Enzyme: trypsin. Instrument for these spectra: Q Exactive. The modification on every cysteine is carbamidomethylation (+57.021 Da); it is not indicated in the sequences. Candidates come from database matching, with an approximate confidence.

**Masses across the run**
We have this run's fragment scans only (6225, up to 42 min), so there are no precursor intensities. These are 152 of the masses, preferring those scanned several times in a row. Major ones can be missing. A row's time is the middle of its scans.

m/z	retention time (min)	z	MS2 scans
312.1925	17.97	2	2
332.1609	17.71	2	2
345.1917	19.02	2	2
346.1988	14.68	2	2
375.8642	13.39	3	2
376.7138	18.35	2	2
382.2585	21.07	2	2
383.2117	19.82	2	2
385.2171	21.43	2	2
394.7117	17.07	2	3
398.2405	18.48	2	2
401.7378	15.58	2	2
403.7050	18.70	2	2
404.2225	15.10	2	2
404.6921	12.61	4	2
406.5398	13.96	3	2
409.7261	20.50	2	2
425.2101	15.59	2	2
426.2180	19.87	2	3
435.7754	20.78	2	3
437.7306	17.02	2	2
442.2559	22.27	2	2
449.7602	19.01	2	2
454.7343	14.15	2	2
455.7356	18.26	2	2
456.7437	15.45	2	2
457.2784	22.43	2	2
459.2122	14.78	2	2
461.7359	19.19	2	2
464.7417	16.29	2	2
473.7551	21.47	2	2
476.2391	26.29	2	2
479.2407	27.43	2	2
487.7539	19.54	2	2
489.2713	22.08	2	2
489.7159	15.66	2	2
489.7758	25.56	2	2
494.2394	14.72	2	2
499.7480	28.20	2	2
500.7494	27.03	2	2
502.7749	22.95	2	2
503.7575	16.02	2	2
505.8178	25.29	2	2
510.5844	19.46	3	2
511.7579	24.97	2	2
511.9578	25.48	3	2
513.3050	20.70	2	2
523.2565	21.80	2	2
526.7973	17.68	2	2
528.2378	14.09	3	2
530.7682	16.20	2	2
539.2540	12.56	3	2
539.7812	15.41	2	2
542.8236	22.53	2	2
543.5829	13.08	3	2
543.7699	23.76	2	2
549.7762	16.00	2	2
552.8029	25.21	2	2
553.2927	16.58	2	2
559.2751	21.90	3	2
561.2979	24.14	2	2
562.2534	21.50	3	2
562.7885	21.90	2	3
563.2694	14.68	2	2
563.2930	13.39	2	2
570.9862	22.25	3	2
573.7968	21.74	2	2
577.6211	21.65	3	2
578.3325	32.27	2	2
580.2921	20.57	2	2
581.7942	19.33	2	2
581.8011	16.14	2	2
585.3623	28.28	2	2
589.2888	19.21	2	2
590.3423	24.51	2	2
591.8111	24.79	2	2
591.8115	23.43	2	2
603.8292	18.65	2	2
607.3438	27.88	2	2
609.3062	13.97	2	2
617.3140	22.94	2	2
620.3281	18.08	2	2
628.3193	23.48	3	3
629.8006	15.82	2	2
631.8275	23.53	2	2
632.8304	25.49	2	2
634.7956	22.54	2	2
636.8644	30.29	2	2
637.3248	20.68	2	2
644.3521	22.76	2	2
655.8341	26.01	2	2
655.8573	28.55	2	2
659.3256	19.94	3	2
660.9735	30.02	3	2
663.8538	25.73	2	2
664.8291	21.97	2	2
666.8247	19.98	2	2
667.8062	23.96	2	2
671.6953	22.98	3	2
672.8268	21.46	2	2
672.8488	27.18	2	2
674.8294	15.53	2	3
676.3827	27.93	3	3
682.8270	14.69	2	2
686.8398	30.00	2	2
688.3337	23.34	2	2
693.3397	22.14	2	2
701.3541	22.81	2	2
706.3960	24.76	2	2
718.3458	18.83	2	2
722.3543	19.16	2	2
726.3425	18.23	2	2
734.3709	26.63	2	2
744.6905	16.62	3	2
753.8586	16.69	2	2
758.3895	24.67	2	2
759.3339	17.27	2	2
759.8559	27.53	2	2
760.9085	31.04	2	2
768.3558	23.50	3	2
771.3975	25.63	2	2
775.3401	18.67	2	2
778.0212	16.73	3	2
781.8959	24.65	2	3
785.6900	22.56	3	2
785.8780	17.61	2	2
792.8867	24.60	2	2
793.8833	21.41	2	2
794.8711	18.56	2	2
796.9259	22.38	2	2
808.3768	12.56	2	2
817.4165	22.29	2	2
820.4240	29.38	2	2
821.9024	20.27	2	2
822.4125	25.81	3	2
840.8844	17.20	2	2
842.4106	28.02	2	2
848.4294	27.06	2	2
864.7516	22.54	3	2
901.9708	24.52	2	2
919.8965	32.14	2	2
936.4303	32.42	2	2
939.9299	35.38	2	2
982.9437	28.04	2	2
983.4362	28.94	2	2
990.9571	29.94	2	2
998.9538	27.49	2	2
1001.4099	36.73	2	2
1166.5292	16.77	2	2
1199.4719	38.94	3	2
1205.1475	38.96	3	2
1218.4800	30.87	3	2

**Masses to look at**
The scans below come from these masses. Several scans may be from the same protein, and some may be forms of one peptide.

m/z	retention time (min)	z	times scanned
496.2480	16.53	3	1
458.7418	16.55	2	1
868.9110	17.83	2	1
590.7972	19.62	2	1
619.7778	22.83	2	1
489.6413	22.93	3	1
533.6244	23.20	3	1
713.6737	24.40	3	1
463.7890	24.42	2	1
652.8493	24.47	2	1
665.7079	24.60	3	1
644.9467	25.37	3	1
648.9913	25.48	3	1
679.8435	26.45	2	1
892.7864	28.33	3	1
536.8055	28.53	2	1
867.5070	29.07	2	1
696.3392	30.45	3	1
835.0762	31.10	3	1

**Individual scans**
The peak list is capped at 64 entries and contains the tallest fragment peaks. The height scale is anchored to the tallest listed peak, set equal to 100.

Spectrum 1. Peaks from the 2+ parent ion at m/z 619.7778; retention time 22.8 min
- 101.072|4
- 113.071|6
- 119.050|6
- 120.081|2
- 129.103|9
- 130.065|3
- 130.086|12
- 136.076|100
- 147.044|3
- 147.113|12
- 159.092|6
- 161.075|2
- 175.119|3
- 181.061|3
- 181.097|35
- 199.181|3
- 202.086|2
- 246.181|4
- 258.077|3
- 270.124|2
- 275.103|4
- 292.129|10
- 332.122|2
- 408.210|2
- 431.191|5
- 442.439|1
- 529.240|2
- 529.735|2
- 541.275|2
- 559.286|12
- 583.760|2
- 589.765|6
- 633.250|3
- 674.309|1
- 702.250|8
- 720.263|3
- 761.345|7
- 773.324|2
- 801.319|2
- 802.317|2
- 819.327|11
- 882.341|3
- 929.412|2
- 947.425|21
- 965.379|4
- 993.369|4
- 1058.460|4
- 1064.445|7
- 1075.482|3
Candidate sequences:
1. YQWSDYQVK with a sodium ion in place of a proton (+21.982 Da); the site is not settled (0.90)
Peak labels: {"101.072": "imm Q", "129.103": "y1-H2O", "130.086": "y1-NH3", "136.076": "imm Y", "147.113": "y1", "159.092": "imm W", "246.181": "y2", "275.103": "b2-NH3", "292.129": "b2", "529.240": "y8-H2O++", "529.735": "y8-NH3++", "674.309": "y5", "702.250": "b5", "761.345": "y6", "929.412": "y7-H2O", "947.425": "y7", "965.379": "a7", "993.369": "b7", "1058.460": "y8-NH3", "1075.482": "y8"}

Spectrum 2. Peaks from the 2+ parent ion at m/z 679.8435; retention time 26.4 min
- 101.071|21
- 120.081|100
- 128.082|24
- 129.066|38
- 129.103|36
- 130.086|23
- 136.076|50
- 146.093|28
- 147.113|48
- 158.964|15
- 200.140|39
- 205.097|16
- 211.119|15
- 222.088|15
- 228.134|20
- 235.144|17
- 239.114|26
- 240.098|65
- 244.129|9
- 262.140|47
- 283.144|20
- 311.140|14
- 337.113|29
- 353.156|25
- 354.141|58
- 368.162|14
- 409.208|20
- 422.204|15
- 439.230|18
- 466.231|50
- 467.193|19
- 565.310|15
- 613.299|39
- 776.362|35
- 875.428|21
Candidate sequences:
1. QQNIVYFGFDK (0.99)
Peak labels: {"101.071": "a1", "120.081": "imm F", "129.103": "y1-H2O", "130.086": "y1-NH3", "136.076": "imm Y", "147.113": "y1", "200.140": "internal NI-CO", "205.097": "internal FG", "228.134": "internal NI", "239.114": "b2-H2O", "240.098": "b2-NH3", "244.129": "y2-H2O", "262.140": "y2", "283.144": "internal YF-CO", "311.140": "internal YF", "353.156": "b3-H2O", "354.141": "b3-NH3", "368.162": "internal YFG", "409.208": "y3", "466.231": "y4", "467.193": "internal FGFD", "565.310": "b5-H2O", "613.299": "y5", "776.362": "y6", "875.428": "y7"}

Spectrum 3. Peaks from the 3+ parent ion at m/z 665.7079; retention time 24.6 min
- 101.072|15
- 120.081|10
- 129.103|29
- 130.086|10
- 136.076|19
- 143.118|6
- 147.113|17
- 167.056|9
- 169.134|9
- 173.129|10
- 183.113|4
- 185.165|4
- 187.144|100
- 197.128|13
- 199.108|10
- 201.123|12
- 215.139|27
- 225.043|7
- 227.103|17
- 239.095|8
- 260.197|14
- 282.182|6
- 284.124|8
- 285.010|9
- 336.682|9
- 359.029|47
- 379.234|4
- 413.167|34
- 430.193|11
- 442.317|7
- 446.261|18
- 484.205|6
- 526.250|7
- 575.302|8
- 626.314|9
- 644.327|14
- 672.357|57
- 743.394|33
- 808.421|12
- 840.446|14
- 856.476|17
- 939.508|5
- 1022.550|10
Candidate sequences:
1. TIDDKAPVVTVIAPEGELK (0.99)
Peak labels: {"129.103": "y1-H2O", "130.086": "y1-NH3", "147.113": "y1", "173.129": "internal VT-CO", "183.113": "internal VT-H2O", "187.144": "a2", "197.128": "b2-H2O", "199.108": "internal PE-CO", "201.123": "internal VT", "215.139": "b2", "227.103": "internal PE", "260.197": "y2", "282.182": "internal IAP", "284.124": "internal PEG", "336.682": "y6++", "413.167": "internal PEGE", "430.193": "internal DDKA", "446.261": "y4", "526.250": "internal PEGEL", "575.302": "y5", "626.314": "b6-H2O", "644.327": "b6", "672.357": "y6", "743.394": "y7", "840.446": "b8", "856.476": "y8", "939.508": "b9", "1022.550": "b10-H2O"}

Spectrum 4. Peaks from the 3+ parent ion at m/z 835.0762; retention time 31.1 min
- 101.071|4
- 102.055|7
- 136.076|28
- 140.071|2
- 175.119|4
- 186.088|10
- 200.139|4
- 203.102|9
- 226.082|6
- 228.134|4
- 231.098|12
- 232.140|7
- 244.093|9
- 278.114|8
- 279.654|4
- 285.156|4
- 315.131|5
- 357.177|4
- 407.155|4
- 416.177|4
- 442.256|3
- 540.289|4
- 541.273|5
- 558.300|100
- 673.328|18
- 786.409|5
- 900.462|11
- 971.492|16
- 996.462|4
Candidate sequences:
1. TEGQEALNGLYNELANIDPTQGR (0.90)
Peak labels: {"101.071": "imm Q", "102.055": "imm E", "136.076": "imm Y", "175.119": "y1", "186.088": "internal GQ", "200.139": "internal LN-CO", "203.102": "a2", "226.082": "internal NE-H2O", "228.134": "internal LN", "231.098": "b2", "232.140": "y2", "244.093": "internal NE", "278.114": "internal YN", "279.654": "y5++", "285.156": "internal LNG", "315.131": "internal EGQ", "357.177": "internal NEL", "407.155": "internal YNE", "416.177": "b4", "540.289": "y5-H2O", "541.273": "y5-NH3", "558.300": "y5", "673.328": "y6", "786.409": "y7", "900.462": "y8", "971.492": "y9", "996.462": "b10-NH3"}

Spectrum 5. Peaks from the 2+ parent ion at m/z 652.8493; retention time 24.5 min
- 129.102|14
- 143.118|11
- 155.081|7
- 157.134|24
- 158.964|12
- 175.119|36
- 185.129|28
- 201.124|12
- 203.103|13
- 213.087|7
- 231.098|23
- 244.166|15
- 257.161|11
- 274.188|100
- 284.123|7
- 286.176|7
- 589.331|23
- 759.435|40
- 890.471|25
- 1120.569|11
Candidate sequences:
1. LATEMGIVTDVR (0.99)
Peak labels: {"157.134": "a2", "175.119": "y1", "185.129": "b2", "201.124": "internal VT", "203.103": "internal TE-CO", "213.087": "internal TE-H2O", "231.098": "internal TE", "257.161": "y2-NH3", "274.188": "y2", "286.176": "b3", "589.331": "y5", "759.435": "y7", "890.471": "y8", "1120.569": "y10"}

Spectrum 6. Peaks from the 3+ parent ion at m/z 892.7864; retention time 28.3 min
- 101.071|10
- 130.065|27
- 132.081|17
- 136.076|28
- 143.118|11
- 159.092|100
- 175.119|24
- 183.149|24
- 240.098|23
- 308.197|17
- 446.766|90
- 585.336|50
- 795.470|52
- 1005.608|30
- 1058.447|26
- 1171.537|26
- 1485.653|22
Candidate sequences:
1. ETRPNSDNSGIEQGWLPPLPAIER (0.90)
Peak labels: {"101.071": "imm Q", "159.092": "imm W", "175.119": "y1", "308.197": "internal LPP", "446.766": "y8++", "585.336": "y5", "795.470": "y7", "1005.608": "y9", "1058.447": "b10", "1171.537": "b11", "1485.653": "b14"}

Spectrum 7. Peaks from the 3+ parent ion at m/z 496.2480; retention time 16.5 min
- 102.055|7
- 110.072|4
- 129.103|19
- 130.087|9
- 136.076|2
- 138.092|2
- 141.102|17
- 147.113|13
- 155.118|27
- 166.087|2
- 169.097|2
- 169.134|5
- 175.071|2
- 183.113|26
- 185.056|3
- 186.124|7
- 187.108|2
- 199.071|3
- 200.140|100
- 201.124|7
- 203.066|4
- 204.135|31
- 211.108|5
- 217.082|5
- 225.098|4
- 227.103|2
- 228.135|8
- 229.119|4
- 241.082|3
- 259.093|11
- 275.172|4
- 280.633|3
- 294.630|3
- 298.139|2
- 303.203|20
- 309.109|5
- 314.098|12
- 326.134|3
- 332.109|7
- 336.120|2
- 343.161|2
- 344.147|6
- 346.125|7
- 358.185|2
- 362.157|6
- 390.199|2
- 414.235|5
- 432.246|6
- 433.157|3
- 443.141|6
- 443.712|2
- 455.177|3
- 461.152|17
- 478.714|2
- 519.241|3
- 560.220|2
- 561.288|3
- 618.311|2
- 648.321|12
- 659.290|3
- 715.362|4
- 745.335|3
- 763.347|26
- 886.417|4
Candidate sequences:
1. SHHPEALPVEDGAK (0.90)
Peak labels: {"102.055": "imm E", "110.072": "imm H", "129.103": "y1-H2O", "130.087": "y1-NH3", "138.092": "y3++", "147.113": "y1", "200.140": "y2-H2O", "201.124": "y2-NH3", "225.098": "b2", "275.172": "y3", "294.630": "b5++", "344.147": "b3-H2O", "358.185": "y7++", "362.157": "b3", "390.199": "y4", "519.241": "y5", "618.311": "y6", "659.290": "b6", "715.362": "y7"}
Likely interfering peptide: NIDSEEVGK/2 at m/z 495.74, with y2 204.135, b2 228.135, y3 303.203, b3 343.161, y4 432.246, y5 561.288, y6 648.321, y7 763.347

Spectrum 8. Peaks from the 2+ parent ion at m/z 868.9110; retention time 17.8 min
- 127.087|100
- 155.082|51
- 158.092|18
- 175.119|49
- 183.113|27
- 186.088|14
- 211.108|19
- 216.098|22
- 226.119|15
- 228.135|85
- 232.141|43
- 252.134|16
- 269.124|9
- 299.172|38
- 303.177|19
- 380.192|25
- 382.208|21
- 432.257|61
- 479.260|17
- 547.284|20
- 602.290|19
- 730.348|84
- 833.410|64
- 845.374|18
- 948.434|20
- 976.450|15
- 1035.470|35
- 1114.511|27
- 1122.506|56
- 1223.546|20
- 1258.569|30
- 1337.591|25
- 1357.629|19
Candidate sequences:
1. LNATNTSSDGTQDSIGR (0.99)
Peak labels: {"158.092": "y1-NH3", "175.119": "y1", "186.088": "internal NA", "211.108": "b2-NH3", "216.098": "internal TN", "228.135": "b2", "232.141": "y2", "299.172": "b3", "382.208": "b4-H2O", "432.257": "y4", "547.284": "y5", "833.410": "y8", "948.434": "y9", "1035.470": "y10", "1122.506": "y11", "1223.546": "y12", "1337.591": "y13"}

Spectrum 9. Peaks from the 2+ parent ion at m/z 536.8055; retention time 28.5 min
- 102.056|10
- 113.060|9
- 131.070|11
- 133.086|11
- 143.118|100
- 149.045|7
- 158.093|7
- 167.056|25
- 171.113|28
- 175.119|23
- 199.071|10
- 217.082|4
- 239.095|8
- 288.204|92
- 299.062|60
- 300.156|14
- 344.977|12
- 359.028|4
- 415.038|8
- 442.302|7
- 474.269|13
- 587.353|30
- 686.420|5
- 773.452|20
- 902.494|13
Candidate sequences:
1. GIESVLADLR (0.99)
Peak labels: {"102.056": "imm E", "143.118": "a2", "158.093": "y1-NH3", "171.113": "b2", "175.119": "y1", "199.071": "internal ES-H2O", "217.082": "internal ES", "288.204": "y2", "300.156": "b3", "474.269": "y4", "587.353": "y5", "686.420": "y6", "773.452": "y7", "902.494": "y8"}

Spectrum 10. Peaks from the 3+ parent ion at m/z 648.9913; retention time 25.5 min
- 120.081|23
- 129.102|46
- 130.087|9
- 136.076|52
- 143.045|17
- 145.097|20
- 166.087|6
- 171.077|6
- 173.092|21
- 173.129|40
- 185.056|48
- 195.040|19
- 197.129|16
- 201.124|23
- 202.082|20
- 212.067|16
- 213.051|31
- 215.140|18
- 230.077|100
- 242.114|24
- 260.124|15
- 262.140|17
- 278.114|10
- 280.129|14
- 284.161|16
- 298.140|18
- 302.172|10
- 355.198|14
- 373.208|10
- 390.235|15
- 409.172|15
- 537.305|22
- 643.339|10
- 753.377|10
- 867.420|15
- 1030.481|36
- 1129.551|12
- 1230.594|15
Candidate sequences:
1. DNLTASLTVYNTDFKDK (0.99)
Peak labels: {"120.081": "imm F", "129.102": "y1-H2O", "130.087": "y1-NH3", "136.076": "imm Y", "145.097": "internal TA-CO", "173.092": "internal TA", "173.129": "internal SL-CO", "197.129": "internal LT-H2O", "201.124": "internal SL", "202.082": "a2", "212.067": "b2-H2O", "213.051": "b2-NH3", "215.140": "internal LT", "230.077": "b2", "242.114": "internal TAS-H2O", "260.124": "internal TAS", "262.140": "y2", "278.114": "internal YN", "284.161": "internal SLT-H2O", "302.172": "internal SLT", "373.208": "y3-NH3", "390.235": "y3", "537.305": "y4", "753.377": "y6", "867.420": "y7", "1030.481": "y8", "1129.551": "y9", "1230.594": "y10"}

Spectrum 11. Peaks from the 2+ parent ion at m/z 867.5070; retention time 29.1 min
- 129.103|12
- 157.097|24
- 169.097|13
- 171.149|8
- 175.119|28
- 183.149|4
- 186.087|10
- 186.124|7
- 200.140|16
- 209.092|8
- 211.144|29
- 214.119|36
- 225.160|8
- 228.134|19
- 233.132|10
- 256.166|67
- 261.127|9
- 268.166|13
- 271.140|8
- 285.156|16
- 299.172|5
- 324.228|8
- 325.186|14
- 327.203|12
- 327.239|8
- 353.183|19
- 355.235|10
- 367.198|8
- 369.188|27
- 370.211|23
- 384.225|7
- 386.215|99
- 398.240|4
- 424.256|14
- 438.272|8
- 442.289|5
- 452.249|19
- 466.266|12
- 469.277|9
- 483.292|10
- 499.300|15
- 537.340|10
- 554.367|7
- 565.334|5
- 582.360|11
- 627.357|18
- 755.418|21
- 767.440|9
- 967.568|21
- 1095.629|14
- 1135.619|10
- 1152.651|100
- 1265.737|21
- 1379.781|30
Candidate sequences:
1. VGVVNIGQVLQQIPNR (0.99)
Peak labels: {"129.103": "a2", "157.097": "b2", "175.119": "y1", "183.149": "internal IP-CO", "186.087": "internal GQ", "186.124": "internal VN-CO", "200.140": "internal NI-CO", "211.144": "internal IP", "214.119": "internal VN", "228.134": "internal NI", "256.166": "b3", "285.156": "internal NIG", "299.172": "internal IGQ", "325.186": "internal IPN", "327.203": "internal VNI", "327.239": "a4", "355.235": "b4", "369.188": "y3-NH3", "370.211": "internal LQQ", "384.225": "internal VNIG", "386.215": "y3", "398.240": "internal IGQV", "452.249": "b5-NH3", "469.277": "b5", "483.292": "internal LQQI", "499.300": "y4", "554.367": "a6", "565.334": "b6-NH3", "582.360": "b6", "627.357": "y5", "755.418": "y6", "767.440": "b8", "967.568": "y8", "1095.629": "y9", "1135.619": "y10-NH3", "1152.651": "y10", "1265.737": "y11", "1379.781": "y12"}

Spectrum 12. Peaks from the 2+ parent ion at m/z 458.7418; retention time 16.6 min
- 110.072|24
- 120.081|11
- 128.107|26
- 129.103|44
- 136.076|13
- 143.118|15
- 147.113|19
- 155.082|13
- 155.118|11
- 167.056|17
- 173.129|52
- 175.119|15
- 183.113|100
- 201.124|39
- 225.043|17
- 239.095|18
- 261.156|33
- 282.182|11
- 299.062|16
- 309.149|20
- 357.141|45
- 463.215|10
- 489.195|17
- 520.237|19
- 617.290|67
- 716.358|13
Candidate sequences:
1. VTVPGSDNK (0.99)
Peak labels: {"129.103": "y1-H2O", "147.113": "y1", "155.082": "internal PG", "173.129": "a2", "183.113": "b2-H2O", "201.124": "b2", "261.156": "y2", "282.182": "b3-H2O", "309.149": "y6++", "357.141": "internal PGSD", "463.215": "y4", "520.237": "y5", "617.290": "y6", "716.358": "y7"}

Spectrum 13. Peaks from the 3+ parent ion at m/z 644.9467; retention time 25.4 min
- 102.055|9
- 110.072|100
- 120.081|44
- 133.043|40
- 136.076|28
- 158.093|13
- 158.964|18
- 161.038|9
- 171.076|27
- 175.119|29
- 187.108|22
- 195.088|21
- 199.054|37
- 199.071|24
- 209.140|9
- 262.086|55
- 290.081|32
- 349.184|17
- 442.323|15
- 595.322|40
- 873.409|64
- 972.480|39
Candidate sequences:
1. CEASDGFGHVYDFVSSR (0.90)
Peak labels: {"102.055": "imm E", "110.072": "imm H", "120.081": "imm F", "133.043": "a1", "136.076": "imm Y", "158.093": "y1-NH3", "175.119": "y1", "187.108": "internal VS", "195.088": "internal GH", "262.086": "a2", "290.081": "b2", "349.184": "y3", "595.322": "y5", "873.409": "y7", "972.480": "y8"}

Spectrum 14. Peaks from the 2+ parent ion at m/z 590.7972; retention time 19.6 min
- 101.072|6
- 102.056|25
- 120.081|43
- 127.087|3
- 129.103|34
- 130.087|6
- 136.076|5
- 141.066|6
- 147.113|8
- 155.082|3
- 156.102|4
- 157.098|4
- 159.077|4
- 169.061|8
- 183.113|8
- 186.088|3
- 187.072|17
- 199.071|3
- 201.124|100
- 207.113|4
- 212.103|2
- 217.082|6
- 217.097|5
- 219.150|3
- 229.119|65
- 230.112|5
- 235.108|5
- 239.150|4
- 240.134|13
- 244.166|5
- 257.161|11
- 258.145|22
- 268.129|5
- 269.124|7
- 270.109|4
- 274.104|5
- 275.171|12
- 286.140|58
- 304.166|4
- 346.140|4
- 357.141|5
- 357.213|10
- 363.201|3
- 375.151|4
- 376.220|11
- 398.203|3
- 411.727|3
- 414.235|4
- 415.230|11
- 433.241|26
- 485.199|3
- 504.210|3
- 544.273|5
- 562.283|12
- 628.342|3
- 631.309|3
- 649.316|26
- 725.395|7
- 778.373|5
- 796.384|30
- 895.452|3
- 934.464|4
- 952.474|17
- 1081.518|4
Candidate sequences:
1. VEGVFSEGTQK (0.99)
Peak labels: {"101.072": "imm Q", "102.056": "imm E", "120.081": "imm F", "129.103": "y1-H2O", "130.087": "y1-NH3", "141.066": "internal GT-H2O", "147.113": "y1", "157.098": "internal GV", "159.077": "internal GT", "169.061": "internal EG-H2O", "187.072": "internal EG", "199.071": "internal SE-H2O", "201.124": "a2", "207.113": "internal FS-CO", "212.103": "internal TQ-H2O", "217.082": "internal SE", "217.097": "internal FS-H2O", "229.119": "b2", "230.112": "internal TQ", "235.108": "internal FS", "257.161": "y2-H2O", "258.145": "a3", "268.129": "b3-H2O", "274.104": "internal SEG", "275.171": "y2", "286.140": "b3", "304.166": "internal GVF", "375.151": "internal SEGT", "376.220": "y3", "415.230": "y4-H2O", "433.241": "y4", "544.273": "y5-H2O", "562.283": "y5", "631.309": "y6-H2O", "649.316": "y6", "778.373": "y7-H2O", "796.384": "y7", "895.452": "y8", "934.464": "y9-H2O", "952.474": "y9", "1081.518": "y10"}

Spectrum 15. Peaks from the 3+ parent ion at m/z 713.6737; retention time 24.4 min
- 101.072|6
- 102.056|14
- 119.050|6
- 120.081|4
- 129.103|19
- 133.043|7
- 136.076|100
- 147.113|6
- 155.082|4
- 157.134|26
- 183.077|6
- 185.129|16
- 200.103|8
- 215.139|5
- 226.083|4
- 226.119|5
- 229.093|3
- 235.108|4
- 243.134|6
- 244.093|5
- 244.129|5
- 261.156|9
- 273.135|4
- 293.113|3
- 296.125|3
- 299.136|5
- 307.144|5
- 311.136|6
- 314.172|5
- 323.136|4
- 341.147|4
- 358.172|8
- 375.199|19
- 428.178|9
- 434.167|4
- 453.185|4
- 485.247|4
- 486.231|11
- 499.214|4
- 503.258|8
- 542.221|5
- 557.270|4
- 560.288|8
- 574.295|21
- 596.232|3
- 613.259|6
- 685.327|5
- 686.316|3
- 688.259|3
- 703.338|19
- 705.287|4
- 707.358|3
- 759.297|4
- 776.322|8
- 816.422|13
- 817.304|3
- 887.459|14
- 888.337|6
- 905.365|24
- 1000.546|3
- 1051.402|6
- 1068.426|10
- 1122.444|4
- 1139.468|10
Candidate sequences:
1. APSNENYEYAIAIEAQNNK (0.99)
Peak labels: {"101.072": "imm Q", "102.056": "imm E", "129.103": "y1-H2O", "136.076": "imm Y", "147.113": "y1", "157.134": "internal AI-CO", "185.129": "internal AI", "200.103": "internal AQ", "215.139": "internal IE-CO", "226.083": "internal NE-H2O", "229.093": "internal NN", "235.108": "internal YA", "243.134": "internal IE", "244.093": "internal NE", "244.129": "y2-NH3", "261.156": "y2", "293.113": "internal YE", "299.136": "internal PSN", "314.172": "internal AIE", "358.172": "y3-NH3", "375.199": "y3", "428.178": "internal PSNE", "485.247": "y4-H2O", "486.231": "y4-NH3", "499.214": "b5", "503.258": "y4", "542.221": "internal PSNEN", "557.270": "y5-NH3", "574.295": "y5", "596.232": "b6-NH3", "613.259": "b6", "685.327": "y6-H2O", "686.316": "y6-NH3", "703.338": "y6", "705.287": "internal PSNENY", "759.297": "b7-NH3", "776.322": "b7", "816.422": "y7", "887.459": "y8", "888.337": "b8-NH3", "905.365": "b8", "1000.546": "y9", "1051.402": "b9-NH3", "1068.426": "b9", "1122.444": "b10-NH3", "1139.468": "b10"}

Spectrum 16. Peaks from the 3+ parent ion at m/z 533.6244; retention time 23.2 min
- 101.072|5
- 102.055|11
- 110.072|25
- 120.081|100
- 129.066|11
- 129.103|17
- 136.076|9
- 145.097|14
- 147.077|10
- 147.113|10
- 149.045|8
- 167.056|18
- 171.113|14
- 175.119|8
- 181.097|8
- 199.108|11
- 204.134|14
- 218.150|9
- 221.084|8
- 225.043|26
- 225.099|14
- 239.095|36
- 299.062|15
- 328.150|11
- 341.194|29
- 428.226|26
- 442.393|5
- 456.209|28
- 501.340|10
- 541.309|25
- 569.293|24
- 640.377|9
Candidate sequences:
1. PTEQLFATAVISHGK (0.99)
Peak labels: {"101.072": "imm Q", "102.055": "imm E", "110.072": "imm H", "120.081": "imm F", "129.103": "y1-H2O", "147.113": "y1", "171.113": "a2", "181.097": "b2-H2O", "199.108": "b2", "204.134": "y2", "225.099": "internal SH", "328.150": "b3", "341.194": "y3", "428.226": "y4", "456.209": "b4", "541.309": "y5", "569.293": "b5", "640.377": "y6"}

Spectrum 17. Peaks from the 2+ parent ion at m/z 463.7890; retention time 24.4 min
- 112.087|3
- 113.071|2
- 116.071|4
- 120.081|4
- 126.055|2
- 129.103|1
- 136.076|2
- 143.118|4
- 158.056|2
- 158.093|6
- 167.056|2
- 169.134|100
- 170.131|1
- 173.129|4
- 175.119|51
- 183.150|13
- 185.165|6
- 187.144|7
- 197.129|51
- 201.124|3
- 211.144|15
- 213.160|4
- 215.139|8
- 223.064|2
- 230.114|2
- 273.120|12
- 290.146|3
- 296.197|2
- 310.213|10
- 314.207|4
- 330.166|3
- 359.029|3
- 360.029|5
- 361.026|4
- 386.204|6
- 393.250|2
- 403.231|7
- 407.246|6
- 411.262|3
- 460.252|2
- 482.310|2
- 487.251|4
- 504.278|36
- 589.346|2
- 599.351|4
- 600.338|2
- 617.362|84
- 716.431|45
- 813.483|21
Candidate sequences:
1. IPVITLDR (0.99)
Peak labels: {"112.087": "imm R-NH3", "158.093": "y1-NH3", "169.134": "internal PV-CO", "175.119": "y1", "183.150": "a2", "185.165": "internal VI-CO", "187.144": "internal IT-CO", "197.129": "internal PV", "211.144": "b2", "213.160": "internal VI", "215.139": "internal IT", "273.120": "y2-NH3", "290.146": "y2", "296.197": "internal VIT-H2O", "310.213": "b3", "314.207": "internal VIT", "330.166": "internal TLD", "386.204": "y3-NH3", "403.231": "y3", "407.246": "y7++", "411.262": "internal PVIT", "487.251": "y4-NH3", "504.278": "y4", "599.351": "y5-H2O", "600.338": "y5-NH3", "617.362": "y5", "716.431": "y6", "813.483": "y7"}

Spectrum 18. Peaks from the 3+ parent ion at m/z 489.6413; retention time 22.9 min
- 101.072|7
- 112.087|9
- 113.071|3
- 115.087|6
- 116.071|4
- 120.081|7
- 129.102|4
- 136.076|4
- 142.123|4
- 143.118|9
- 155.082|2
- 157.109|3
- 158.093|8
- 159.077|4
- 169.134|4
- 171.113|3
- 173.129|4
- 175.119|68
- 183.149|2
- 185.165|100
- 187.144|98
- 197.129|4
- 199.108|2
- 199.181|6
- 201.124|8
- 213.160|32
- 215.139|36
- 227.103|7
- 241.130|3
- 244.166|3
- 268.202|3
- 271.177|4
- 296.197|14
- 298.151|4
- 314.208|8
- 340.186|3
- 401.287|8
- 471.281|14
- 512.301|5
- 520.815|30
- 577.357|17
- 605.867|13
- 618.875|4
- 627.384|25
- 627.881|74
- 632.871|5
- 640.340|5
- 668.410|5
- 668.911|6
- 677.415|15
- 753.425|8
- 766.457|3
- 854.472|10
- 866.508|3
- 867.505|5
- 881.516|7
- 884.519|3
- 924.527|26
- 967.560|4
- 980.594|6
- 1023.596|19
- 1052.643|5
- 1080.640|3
Candidate sequences:
1. IVTIVGTRPEIIR (0.99)
Peak labels: {"112.087": "imm R-NH3", "157.109": "y1-H2O", "158.093": "y1-NH3", "159.077": "internal GT", "173.129": "internal VT-CO", "175.119": "y1", "185.165": "a2", "187.144": "internal TI-CO", "197.129": "internal TI-H2O", "199.108": "internal PE-CO", "201.124": "internal VT", "213.160": "b2", "215.139": "internal TI", "227.103": "internal PE", "271.177": "y2-NH3", "296.197": "b3-H2O", "314.208": "b3", "340.186": "internal PEI", "401.287": "y3", "471.281": "y8++", "512.301": "y9-NH3++", "520.815": "y9++", "577.357": "y10++", "618.875": "y11-H2O++", "627.384": "y5", "627.881": "y11++", "668.410": "y12-H2O++", "668.911": "y12-H2O++ isotope", "677.415": "y12++", "766.457": "y6-NH3", "867.505": "y7-NH3", "924.527": "y8-NH3", "1023.596": "y9-NH3"}

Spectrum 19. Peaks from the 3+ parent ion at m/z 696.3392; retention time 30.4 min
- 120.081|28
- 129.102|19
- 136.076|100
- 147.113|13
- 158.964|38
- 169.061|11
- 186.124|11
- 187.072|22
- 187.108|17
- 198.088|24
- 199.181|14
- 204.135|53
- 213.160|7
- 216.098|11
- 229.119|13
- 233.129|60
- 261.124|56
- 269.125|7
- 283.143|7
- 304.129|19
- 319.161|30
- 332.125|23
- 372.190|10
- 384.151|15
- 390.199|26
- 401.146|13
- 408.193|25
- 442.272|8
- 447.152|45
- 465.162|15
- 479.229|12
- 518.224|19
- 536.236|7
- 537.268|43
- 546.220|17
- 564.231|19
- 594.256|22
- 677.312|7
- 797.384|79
Candidate sequences:
1. EGYDVILDANTVPYFADGK (0.99)
Peak labels: {"120.081": "imm F", "129.102": "y1-H2O", "136.076": "imm Y", "147.113": "y1", "169.061": "b2-H2O", "186.124": "y2-H2O", "187.072": "b2", "187.108": "y2-NH3", "198.088": "internal NT-H2O", "204.135": "y2", "213.160": "internal VI", "216.098": "internal NT", "229.119": "internal LD", "233.129": "internal PY-CO", "261.124": "internal PY", "319.161": "y3", "332.125": "b3-H2O", "372.190": "y4-H2O", "390.199": "y4", "408.193": "internal PYF", "447.152": "b4-H2O", "465.162": "b4", "479.229": "internal PYFA", "536.236": "a5", "537.268": "y5", "546.220": "b5-H2O", "564.231": "b5", "594.256": "internal PYFAD", "677.312": "b6", "797.384": "y7"}

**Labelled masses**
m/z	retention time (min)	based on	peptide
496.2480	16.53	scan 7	SHHPEALPVEDGAK
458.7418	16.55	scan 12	VTVPGSDNK
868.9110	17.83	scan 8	LNATNTSSDGTQDSIGR
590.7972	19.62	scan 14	VEGVFSEGTQK
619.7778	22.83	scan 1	YQWSDYQVK plus a sodium ion in place of a proton (+21.982 Da), site not determined
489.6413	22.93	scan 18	IVTIVGTRPEIIR
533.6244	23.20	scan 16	PTEQLFATAVISHGK
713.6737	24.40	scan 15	APSNENYEYAIAIEAQNNK
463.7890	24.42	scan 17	IPVITLDR
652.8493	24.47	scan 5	LATEMGIVTDVR
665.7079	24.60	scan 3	TIDDKAPVVTVIAPEGELK
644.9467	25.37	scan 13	CEASDGFGHVYDFVSSR
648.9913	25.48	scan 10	DNLTASLTVYNTDFKDK
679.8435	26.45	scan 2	QQNIVYFGFDK
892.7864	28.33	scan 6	ETRPNSDNSGIEQGWLPPLPAIER
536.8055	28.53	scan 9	GIESVLADLR
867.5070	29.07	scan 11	VGVVNIGQVLQQIPNR
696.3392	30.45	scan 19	EGYDVILDANTVPYFADGK
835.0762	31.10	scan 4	TEGQEALNGLYNELANIDPTQGR